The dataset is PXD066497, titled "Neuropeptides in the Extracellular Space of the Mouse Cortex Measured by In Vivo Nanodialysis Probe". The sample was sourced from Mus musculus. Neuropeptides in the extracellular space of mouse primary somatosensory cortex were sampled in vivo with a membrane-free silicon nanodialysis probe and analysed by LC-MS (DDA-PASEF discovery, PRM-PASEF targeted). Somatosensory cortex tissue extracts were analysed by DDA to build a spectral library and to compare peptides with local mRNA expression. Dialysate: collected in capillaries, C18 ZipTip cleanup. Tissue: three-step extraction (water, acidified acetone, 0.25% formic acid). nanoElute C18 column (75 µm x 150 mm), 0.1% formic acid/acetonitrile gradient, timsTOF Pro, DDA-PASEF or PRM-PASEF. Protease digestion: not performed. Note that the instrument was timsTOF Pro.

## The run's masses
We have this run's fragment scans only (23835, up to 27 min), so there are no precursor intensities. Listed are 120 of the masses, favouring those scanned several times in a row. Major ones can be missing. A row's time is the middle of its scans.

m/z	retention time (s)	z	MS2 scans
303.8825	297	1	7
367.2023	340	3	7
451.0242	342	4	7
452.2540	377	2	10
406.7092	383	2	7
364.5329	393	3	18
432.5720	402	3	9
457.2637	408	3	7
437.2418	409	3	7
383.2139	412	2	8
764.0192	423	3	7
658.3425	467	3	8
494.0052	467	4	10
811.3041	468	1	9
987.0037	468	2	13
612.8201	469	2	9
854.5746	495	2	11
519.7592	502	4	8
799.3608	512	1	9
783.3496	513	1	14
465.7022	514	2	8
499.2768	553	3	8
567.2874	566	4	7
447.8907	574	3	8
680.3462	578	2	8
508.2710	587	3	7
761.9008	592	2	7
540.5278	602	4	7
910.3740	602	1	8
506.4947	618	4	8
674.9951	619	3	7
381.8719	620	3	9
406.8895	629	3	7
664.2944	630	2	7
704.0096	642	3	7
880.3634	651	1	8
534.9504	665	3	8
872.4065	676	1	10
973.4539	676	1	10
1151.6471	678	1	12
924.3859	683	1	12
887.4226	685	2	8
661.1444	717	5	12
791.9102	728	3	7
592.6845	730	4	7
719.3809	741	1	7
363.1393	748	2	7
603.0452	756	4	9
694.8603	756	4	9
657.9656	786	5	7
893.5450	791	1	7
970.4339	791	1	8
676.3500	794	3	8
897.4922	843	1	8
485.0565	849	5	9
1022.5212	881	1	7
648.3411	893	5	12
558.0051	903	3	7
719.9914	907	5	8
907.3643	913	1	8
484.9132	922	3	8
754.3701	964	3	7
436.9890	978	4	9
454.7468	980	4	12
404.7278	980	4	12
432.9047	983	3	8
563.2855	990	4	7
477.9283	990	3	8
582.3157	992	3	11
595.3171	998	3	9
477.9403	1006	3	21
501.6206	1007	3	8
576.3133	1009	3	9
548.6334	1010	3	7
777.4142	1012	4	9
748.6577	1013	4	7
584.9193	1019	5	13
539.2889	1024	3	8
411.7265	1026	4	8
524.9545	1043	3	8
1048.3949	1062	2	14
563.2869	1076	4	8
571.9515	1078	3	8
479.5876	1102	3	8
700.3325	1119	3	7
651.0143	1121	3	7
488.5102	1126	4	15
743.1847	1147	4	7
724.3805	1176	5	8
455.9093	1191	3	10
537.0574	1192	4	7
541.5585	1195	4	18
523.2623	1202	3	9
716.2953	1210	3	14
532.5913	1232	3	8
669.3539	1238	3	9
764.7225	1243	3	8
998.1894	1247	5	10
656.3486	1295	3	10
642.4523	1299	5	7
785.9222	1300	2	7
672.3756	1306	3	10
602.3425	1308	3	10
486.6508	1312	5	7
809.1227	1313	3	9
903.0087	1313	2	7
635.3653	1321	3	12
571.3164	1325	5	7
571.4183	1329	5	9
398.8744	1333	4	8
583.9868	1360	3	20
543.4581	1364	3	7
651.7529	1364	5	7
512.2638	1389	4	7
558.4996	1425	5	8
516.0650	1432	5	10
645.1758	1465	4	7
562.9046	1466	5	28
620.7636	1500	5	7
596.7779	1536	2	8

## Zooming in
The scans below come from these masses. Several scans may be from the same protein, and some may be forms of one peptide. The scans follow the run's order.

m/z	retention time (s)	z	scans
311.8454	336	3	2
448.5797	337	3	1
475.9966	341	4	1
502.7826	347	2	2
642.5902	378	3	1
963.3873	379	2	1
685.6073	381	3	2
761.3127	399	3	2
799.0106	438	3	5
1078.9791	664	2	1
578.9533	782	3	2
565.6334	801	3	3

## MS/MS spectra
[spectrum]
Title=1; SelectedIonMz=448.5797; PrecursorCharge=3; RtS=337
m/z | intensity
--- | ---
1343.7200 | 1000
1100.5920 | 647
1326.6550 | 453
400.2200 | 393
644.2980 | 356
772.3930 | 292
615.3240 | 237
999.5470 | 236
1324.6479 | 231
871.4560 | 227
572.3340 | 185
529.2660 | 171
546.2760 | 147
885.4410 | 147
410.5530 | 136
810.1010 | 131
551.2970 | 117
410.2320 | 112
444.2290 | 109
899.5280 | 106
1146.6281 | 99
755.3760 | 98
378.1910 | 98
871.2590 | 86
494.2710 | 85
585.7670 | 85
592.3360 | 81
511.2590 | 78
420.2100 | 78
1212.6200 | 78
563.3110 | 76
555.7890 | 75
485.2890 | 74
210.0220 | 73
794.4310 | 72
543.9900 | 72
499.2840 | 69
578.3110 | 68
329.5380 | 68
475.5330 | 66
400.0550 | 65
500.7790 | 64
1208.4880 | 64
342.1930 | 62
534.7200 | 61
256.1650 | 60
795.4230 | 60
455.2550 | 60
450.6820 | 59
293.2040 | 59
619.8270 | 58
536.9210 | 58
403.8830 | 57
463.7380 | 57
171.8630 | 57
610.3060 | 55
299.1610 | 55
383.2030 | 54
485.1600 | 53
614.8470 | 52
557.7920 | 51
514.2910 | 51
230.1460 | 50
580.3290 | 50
Shortlist:
1. DKTKVKDEPQR	confident, 99%
Peak identities: 383.20 is y3-17, 410.23 is y10^3+, 455.26 is b4-18, 511.26 is y4-18, 529.27 is y4, 572.33 is b5, 614.85 is y10^2+, 644.30 is y5, 772.39 is y6, 871.46 is y7, 999.55 is y8, 1100.59 is y9, 1343.72 is prec

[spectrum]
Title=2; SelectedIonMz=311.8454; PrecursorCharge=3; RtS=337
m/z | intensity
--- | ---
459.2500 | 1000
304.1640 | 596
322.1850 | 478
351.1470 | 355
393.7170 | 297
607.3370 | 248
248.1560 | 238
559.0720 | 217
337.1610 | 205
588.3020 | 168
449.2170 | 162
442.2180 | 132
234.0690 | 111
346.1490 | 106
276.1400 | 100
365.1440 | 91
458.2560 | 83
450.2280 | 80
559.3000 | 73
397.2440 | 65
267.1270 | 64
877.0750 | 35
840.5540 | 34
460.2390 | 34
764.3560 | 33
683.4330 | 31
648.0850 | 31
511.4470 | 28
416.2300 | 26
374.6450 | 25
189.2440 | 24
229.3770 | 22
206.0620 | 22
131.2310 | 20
Shortlist: unidentified

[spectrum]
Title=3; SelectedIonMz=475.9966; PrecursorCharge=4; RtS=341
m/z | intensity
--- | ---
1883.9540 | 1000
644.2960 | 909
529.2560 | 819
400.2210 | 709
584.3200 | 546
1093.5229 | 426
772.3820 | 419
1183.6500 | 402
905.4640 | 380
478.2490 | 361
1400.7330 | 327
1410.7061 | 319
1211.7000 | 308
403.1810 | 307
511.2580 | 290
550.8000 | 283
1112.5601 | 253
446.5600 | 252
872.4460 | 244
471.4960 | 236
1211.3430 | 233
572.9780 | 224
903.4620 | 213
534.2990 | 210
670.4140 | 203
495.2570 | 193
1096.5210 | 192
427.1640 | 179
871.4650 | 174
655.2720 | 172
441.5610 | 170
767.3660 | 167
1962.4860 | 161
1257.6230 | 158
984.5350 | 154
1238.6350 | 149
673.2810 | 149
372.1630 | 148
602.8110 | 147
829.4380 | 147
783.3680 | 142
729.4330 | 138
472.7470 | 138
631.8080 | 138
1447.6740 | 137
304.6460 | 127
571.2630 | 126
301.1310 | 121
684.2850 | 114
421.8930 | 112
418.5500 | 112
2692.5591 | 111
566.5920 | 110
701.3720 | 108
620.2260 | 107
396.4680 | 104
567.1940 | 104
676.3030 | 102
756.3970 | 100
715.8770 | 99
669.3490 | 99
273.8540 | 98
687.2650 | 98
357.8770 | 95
Compared with scan 1, the neutral mass is about 557.24 Da heavier. The peaks in common include scan 1's y5, y6 and y7.
Shortlist:
1. EGDAKGDKTKVKDEPQR	fairly confident, 90%
Peak identities: 400.22 is y3, 471.50 is prec-18^4+, 511.26 is y4-18, 550.80 is y9^2+, 644.30 is y5, 655.27 is b7-18, 673.28 is b7, 756.40 is y13-17^2+, 772.38 is y6, 783.37 is b8-18, 871.47 is y7, 1112.56 is b11-17, 1400.73 is y12

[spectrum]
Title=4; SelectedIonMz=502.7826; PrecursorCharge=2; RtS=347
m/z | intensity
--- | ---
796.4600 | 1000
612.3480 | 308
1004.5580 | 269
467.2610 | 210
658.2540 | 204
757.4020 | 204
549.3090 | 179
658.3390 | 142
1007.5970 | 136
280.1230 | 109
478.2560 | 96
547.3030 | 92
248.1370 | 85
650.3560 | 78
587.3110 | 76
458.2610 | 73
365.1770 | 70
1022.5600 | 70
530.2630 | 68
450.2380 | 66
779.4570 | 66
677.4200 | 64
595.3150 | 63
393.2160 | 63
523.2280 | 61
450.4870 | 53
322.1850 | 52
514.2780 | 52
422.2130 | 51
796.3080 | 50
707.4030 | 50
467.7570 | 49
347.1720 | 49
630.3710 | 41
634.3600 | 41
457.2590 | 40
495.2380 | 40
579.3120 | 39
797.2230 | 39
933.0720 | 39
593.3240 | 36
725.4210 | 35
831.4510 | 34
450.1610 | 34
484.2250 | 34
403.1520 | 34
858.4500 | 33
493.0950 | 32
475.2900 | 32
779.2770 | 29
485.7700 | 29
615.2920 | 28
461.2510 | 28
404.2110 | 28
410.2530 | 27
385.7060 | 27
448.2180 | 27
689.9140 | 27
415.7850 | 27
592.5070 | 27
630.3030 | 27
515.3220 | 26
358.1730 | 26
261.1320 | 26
Shortlist:
1. AHAIHQVTK	confident, 99%
Peak identities: 322.19 is int. HAI, 393.22 is b4, 450.24 is int. AIHQ, 458.26 is y4-17, 467.26 is y8^2+, 475.29 is y4, 595.32 is y5-17, 612.35 is y5, 658.34 is b6, 707.40 is y6-18, 725.42 is y6, 757.40 is b7, 796.46 is y7, 858.45 is b8, 1004.56 is prec

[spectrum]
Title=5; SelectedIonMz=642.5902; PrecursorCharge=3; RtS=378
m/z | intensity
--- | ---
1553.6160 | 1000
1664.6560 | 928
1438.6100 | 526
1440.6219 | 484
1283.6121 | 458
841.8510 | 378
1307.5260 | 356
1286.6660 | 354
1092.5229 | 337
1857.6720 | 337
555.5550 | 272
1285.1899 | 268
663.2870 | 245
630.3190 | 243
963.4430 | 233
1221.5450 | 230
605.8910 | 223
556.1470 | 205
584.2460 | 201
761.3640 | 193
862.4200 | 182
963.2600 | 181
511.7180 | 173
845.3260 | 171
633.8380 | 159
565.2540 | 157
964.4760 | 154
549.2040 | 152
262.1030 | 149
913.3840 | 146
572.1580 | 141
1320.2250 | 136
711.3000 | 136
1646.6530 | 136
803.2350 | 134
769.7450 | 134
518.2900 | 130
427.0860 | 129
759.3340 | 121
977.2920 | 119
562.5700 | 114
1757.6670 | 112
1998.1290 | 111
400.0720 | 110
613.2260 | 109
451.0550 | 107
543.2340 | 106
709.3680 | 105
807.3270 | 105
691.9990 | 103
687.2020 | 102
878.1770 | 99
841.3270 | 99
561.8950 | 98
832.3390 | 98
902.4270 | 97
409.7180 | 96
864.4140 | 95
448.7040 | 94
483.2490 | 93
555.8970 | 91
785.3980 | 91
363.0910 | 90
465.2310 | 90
Shortlist:
1. DEQDNCEETTNEKKDQ	confident, 99%
Peak identities: 262.10 is y2, 518.29 is y4, 630.32 is y5-17, 687.20 is b6-18, 711.30 is y12-17^2+, 761.36 is y6, 832.34 is y14-18^2+, 862.42 is y7, 1092.52 is y9, 1221.55 is y10, 1307.53 is y11-17, 1438.61 is y12, 1553.62 is y13, 1646.65 is b14-18, 1664.66 is b14

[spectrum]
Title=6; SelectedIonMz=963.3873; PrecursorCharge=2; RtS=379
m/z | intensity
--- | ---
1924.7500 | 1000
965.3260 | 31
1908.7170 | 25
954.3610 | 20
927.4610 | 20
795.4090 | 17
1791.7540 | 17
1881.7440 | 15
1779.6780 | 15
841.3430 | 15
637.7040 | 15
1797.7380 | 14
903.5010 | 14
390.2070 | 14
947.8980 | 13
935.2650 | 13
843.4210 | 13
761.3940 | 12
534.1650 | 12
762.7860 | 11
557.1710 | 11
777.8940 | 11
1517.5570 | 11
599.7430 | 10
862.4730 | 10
Shortlist:
1. DEQDNCEETTNEKKDQ	tentative, 60%
Peak identities: 761.39 is y6, 841.34 is y14^2+, 1779.68 is b15

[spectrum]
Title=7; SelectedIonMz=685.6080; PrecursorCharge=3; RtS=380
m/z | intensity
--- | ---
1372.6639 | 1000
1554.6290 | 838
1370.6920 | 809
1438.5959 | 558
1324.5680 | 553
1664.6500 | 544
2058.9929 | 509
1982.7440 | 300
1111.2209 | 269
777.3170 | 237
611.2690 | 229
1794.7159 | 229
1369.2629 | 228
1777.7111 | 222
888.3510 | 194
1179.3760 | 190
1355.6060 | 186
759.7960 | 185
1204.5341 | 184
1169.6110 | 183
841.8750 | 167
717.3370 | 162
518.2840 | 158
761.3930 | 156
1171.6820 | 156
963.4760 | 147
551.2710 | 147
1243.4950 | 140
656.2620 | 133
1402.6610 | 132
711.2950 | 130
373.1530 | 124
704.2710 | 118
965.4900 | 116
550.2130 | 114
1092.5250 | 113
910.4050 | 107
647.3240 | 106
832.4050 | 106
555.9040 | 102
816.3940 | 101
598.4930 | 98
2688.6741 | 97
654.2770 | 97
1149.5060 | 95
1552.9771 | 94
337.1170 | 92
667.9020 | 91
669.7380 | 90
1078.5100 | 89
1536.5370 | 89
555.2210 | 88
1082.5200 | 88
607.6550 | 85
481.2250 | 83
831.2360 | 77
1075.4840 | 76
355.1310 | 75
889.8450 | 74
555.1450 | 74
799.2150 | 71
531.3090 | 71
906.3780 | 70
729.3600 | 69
Relative to scan 5, this peptide measures about 129.05 Da heavier. Recurring here: scan 5's y4, y9 and y12.
Shortlist:
1. EDEQDNCEETTNEKKDQ	confident, 99%
Peak identities: 518.28 is y4, 647.32 is y5, 654.28 is y11-17^2+, 711.30 is y12-17^2+, 761.39 is y6, 777.32 is y13^2+, 888.35 is b15-18^2+, 963.48 is y8, 1075.48 is y9-17, 1092.53 is y9, 1204.53 is y10-17, 1324.57 is y11, 1438.60 is y12, 1664.65 is y14-17

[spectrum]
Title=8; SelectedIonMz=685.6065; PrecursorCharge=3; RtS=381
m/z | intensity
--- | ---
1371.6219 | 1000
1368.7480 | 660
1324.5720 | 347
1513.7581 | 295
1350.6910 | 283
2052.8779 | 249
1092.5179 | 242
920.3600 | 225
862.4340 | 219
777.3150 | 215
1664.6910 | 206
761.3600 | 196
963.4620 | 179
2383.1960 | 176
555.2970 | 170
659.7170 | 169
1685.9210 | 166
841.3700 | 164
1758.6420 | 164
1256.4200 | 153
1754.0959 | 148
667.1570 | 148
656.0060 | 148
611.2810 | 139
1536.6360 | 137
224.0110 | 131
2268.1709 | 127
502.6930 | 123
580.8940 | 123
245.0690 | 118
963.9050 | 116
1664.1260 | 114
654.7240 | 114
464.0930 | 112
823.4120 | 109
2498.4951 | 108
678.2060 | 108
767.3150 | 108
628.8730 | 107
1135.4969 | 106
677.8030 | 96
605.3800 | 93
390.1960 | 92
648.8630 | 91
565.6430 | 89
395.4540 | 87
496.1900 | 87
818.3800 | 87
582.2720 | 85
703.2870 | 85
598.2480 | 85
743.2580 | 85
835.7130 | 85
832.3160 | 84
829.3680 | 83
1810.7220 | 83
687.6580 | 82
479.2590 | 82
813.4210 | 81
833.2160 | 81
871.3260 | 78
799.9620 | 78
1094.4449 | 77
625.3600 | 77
Same precursor as scan 7 and at about the same time. The peaks in common include scan 7's y8, y9, y11 and y13^2+.
Shortlist:
1. EDEQDNCEETTNEKKDQ	confident, 99%
Peak identities: 390.20 is y3, 611.28 is y10^2+, 777.32 is y13^2+, 862.43 is y7, 963.46 is y8, 1092.52 is y9, 1324.57 is y11, 1536.64 is y13-17, 1664.69 is y14-17, 1810.72 is y15

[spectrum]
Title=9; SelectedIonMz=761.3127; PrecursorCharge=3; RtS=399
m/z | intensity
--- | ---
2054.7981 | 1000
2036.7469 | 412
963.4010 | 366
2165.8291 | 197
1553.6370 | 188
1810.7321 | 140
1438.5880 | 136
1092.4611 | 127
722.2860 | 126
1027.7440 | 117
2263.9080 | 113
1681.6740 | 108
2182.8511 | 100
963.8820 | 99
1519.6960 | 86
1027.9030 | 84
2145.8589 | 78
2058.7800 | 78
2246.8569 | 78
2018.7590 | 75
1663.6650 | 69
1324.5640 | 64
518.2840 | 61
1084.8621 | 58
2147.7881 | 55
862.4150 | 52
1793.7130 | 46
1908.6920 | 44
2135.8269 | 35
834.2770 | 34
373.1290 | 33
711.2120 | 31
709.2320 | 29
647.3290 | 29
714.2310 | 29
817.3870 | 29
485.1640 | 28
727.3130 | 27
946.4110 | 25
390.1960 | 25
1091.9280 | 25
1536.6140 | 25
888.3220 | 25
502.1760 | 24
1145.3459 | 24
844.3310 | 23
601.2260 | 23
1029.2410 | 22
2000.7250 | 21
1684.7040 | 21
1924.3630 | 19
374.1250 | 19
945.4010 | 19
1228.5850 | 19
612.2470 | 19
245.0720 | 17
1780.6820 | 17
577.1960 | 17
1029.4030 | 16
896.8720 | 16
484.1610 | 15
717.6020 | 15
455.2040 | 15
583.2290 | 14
Relative to scan 7, the neutral mass is about 227.11 Da heavier. Shared peaks include scan 7's y4, y5, y11 and y12.
Shortlist:
1. VQEDEQDNCEETTNEKKDQ	confident, 99%
Peak identities: 245.07 is y2-17, 390.20 is y3, 502.18 is int. QEDE, 518.28 is y4, 583.23 is b5-18, 647.33 is y5, 844.33 is b7, 862.42 is y7, 896.87 is y15-18^2+, 963.40 is y16^2+, 1027.90 is y17^2+, 1091.93 is y18^2+, 1324.56 is y11, 1438.59 is y12, 1536.61 is y13-17, 1553.64 is y13, 1663.67 is y14-18, 1681.67 is y14, 1793.71 is y15-17, 1810.73 is y15, 1908.69 is y16-17, 2036.75 is y17-18, 2054.80 is y17, 2135.83 is b18, 2165.83 is y18-17, 2182.85 is y18

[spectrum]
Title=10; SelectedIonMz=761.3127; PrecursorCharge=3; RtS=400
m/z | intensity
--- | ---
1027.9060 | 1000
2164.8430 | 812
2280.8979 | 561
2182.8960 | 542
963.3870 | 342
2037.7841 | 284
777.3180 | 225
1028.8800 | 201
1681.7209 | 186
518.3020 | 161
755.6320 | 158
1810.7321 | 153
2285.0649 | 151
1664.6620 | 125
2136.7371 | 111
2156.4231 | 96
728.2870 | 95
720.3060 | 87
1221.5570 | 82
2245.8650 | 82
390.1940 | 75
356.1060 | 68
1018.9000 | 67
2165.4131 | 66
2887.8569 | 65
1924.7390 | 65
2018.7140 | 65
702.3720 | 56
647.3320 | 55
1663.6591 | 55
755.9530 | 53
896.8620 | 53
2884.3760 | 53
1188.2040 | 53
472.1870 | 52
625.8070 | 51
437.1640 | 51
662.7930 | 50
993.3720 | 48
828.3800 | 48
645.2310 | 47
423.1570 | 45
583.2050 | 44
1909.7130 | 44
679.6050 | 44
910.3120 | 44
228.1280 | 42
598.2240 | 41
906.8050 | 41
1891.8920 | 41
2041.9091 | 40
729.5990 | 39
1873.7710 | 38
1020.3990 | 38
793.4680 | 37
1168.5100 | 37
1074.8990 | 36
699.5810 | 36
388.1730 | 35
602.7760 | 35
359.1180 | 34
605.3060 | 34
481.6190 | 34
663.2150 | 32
Same precursor as scan 9 and at about the same time. The peaks in common include that scan's y3, y5, y15, y16^2+, y17^2+ and y18.
Shortlist:
1. VQEDEQDNCEETTNEKKDQ	confident, 99%
Peak identities: 390.19 is y3, 518.30 is y4, 602.78 is y10-17^2+, 647.33 is y5, 662.79 is y11^2+, 755.63 is prec-17^3+, 777.32 is y13^2+, 896.86 is y15-18^2+, 963.39 is y16^2+, 1018.90 is y17-18^2+, 1027.91 is y17^2+, 1221.56 is y10, 1663.66 is y14-18, 1664.66 is y14-17, 1681.72 is y14, 1810.73 is y15, 2037.78 is y17-17, 2164.84 is y18-18, 2182.90 is y18

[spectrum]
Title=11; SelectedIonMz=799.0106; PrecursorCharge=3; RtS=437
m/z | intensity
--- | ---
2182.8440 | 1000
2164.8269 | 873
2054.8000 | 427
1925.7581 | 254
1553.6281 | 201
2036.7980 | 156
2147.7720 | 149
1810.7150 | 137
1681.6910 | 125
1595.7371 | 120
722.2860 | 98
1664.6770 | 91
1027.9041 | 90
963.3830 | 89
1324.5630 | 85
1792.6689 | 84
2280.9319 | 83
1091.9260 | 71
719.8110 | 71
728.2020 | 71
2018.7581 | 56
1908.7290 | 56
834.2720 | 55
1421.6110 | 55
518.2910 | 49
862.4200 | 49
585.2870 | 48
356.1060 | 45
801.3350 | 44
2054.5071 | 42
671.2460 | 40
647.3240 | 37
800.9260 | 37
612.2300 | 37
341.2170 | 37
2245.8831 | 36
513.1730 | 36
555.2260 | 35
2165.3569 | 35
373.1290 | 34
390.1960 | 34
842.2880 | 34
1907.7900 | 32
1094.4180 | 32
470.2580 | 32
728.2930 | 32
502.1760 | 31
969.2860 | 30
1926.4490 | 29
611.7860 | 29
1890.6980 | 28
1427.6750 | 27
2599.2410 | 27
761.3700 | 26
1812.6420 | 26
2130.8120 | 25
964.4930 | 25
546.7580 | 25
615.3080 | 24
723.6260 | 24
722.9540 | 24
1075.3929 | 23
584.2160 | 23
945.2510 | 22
Relative to scan 9, this peptide measures about 113.09 Da heavier. Recurring here: scan 9's y13, y14, y15, y16^2+, y17, y17^2+, y18 and y18^2+.
Shortlist:
1. LVQEDEQDNCEETTNEKKDQ	confident, 99%
Peak identities: 341.22 is b3, 390.20 is y3, 470.26 is b4, 502.18 is int. QEDE, 518.29 is y4, 546.76 is y9^2+, 585.29 is b5, 719.81 is y12^2+, 728.29 is y18^3+, 761.37 is y6, 862.42 is y7, 963.38 is y16^2+, 1027.90 is y17^2+, 1091.93 is y18^2+, 1324.56 is y11, 1553.63 is y13, 1664.68 is y14-17, 1681.69 is y14, 1810.72 is y15, 1908.73 is y16-17, 1925.76 is y16, 2036.80 is y17-18, 2054.80 is y17, 2164.83 is y18-18, 2182.84 is y18

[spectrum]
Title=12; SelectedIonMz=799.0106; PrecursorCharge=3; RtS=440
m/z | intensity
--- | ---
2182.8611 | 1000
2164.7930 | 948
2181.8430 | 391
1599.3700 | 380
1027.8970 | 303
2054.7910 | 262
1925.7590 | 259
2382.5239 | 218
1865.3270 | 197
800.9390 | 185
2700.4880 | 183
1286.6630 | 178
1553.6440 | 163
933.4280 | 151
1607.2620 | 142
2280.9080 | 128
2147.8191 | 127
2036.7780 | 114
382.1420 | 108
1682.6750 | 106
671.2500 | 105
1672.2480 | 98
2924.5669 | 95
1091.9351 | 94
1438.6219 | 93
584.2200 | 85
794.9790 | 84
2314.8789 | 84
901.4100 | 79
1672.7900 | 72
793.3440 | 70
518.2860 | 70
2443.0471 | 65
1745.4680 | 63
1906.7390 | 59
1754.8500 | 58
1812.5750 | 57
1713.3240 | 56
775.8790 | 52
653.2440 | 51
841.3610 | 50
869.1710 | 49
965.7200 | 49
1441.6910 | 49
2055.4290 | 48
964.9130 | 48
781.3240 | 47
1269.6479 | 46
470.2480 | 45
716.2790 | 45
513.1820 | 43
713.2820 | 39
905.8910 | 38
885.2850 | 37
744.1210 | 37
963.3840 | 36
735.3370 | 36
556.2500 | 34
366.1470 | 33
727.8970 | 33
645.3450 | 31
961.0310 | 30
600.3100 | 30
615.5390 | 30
Same precursor as scan 11 and at about the same time. Shared peaks include scan 11's y4, y13, y16, y16^2+, y17, y17^2+, y18 and y18^2+.
Shortlist:
1. LVQEDEQDNCEETTNEKKDQ	fairly confident, 90%
Peak identities: 518.29 is y4, 793.34 is prec-17^3+, 841.36 is y14^2+, 905.89 is y15^2+, 963.38 is y16^2+, 1027.90 is y17^2+, 1091.94 is y18^2+, 1438.62 is y12, 1553.64 is y13, 1925.76 is y16, 2036.78 is y17-18, 2054.79 is y17, 2182.86 is y18

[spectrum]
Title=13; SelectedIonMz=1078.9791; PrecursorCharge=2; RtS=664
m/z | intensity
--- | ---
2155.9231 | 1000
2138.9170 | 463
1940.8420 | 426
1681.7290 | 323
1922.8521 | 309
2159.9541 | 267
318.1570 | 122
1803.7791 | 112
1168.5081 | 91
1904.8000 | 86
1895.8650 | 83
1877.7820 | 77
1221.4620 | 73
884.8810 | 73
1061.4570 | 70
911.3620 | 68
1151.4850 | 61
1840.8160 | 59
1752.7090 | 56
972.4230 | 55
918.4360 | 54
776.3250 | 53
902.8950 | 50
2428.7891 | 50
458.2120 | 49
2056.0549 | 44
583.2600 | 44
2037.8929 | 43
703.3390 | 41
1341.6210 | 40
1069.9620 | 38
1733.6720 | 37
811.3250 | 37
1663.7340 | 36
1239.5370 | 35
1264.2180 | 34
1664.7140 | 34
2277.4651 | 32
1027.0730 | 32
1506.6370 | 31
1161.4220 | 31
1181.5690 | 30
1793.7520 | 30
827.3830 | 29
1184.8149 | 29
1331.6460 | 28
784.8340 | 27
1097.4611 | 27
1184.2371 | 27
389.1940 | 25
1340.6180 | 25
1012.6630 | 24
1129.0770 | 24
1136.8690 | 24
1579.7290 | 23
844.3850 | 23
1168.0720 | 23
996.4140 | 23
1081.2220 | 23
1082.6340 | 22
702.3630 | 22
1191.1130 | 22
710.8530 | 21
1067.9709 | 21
Shortlist:
1. EVDVHQCQGTAATNNISATPT	fairly confident, 90%
Peak identities: 318.16 is y3, 389.19 is y4, 458.21 is y5-18, 703.34 is y7, 776.33 is b15-17^2+, 784.83 is b15^2+, 811.33 is b7, 884.88 is b17^2+, 918.44 is y9, 996.41 is b9, 1069.96 is prec-18^2+, 1097.46 is b10, 1151.49 is b11-17, 1168.51 is b11, 1239.54 is b12, 1663.73 is b16-18, 1664.71 is b16-17, 1681.73 is b16, 1922.85 is b19-18, 1940.84 is b19, 2037.89 is b20

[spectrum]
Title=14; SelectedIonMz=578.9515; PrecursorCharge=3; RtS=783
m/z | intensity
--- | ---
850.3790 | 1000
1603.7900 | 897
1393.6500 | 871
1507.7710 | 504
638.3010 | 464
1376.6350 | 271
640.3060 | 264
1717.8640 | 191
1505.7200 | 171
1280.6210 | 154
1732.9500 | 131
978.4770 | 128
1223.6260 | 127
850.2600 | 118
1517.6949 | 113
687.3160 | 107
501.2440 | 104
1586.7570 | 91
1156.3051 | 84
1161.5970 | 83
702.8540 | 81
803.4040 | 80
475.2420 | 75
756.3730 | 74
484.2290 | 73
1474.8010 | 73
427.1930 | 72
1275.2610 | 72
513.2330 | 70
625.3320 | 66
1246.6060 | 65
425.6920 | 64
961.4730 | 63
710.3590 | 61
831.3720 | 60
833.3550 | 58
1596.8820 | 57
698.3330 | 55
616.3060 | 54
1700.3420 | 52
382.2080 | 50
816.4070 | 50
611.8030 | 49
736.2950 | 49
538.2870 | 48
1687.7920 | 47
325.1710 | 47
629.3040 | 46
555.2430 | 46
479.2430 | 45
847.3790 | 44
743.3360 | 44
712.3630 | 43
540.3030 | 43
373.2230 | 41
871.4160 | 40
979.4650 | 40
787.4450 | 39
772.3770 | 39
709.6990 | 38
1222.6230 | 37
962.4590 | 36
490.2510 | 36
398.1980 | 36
Shortlist:
1. MPINGPFKPDHYRY	confident, 99%
Peak identities: 373.22 is int. PFK, 382.21 is int. PING, 425.69 is y6^2+, 501.24 is y3, 611.80 is y9^2+, 638.30 is y4, 640.31 is y10^2+, 736.30 is y5-17, 833.36 is y6-17, 850.38 is y6, 978.48 is y7, 1376.64 is y11-17, 1393.65 is y11, 1586.76 is y13-17, 1603.79 is y13

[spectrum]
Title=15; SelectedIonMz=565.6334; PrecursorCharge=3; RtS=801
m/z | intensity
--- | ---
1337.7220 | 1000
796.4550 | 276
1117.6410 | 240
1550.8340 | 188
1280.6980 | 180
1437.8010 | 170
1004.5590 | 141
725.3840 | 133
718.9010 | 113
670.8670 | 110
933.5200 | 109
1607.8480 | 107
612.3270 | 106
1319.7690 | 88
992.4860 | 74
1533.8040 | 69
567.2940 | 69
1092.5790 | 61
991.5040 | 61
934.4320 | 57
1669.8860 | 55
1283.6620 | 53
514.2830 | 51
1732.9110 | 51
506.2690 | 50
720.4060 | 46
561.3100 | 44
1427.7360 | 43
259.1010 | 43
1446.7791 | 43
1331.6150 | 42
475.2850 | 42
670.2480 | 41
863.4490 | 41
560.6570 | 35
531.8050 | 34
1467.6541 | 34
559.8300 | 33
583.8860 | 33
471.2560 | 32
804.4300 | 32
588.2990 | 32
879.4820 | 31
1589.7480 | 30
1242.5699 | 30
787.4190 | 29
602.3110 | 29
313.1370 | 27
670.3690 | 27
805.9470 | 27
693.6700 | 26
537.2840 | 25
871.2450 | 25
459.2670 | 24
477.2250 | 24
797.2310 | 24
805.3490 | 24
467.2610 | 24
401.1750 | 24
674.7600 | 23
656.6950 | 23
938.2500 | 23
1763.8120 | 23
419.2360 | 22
Compared with scan 4, this peptide measures about 690.33 Da heavier. Recurring here: that scan's y4, y7 and y8^2+.
Shortlist:
1. SGNVGYLAHAIHQVTK	confident, 99%
Peak identities: 259.10 is b3, 467.26 is y8^2+, 475.29 is y4, 477.23 is b10-17^2+, 718.90 is y13^2+, 796.46 is y7, 804.43 is y15^2+, 933.52 is y8, 1004.56 is y9, 1117.64 is y10, 1280.70 is y11, 1337.72 is y12, 1533.80 is y14-17, 1550.83 is y14, 1607.85 is y15

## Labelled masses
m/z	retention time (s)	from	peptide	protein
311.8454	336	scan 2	unassigned	-
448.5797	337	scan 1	DKTKVKDEPQR	Hmgn2
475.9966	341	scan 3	EGDAKGDKTKVKDEPQR	Hmgn2
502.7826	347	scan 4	AHAIHQVTK	Got2
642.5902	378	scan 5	DEQDNCEETTNEKKDQ	Lbh
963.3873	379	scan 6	DEQDNCEETTNEKKDQ (uncertain)	Lbh, if the peptide is right
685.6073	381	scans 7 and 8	EDEQDNCEETTNEKKDQ	Lbh
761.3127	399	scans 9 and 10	VQEDEQDNCEETTNEKKDQ	Lbh
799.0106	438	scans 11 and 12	LVQEDEQDNCEETTNEKKDQ	Lbh
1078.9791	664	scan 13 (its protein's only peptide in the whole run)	EVDVHQCQGTAATNNISATPT	Txnl1 (rests on one peptide)
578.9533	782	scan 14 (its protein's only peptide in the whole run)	MPINGPFKPDHYRY	Ahcy (rests on one peptide)
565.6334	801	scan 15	SGNVGYLAHAIHQVTK	Got2

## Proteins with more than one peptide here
- Scans 1 and 3: 2 peptides of Non-histone chromosomal protein HMG-17 (Hmgn2, P09602). These scans cover residues 7-23 of its 90 residues.
- Scans 4 and 15: 2 peptides of Aspartate aminotransferase, mitochondrial (Got2, P05202). These scans cover residues 415-430 of its 430 residues.
- Scans 5, 7, 8, 9, 10, 11 and 12: 4 peptides of Protein LBH (Lbh, Q9CX60). These scans cover residues 86-105 of its 105 residues. Scan 6 may belong here too.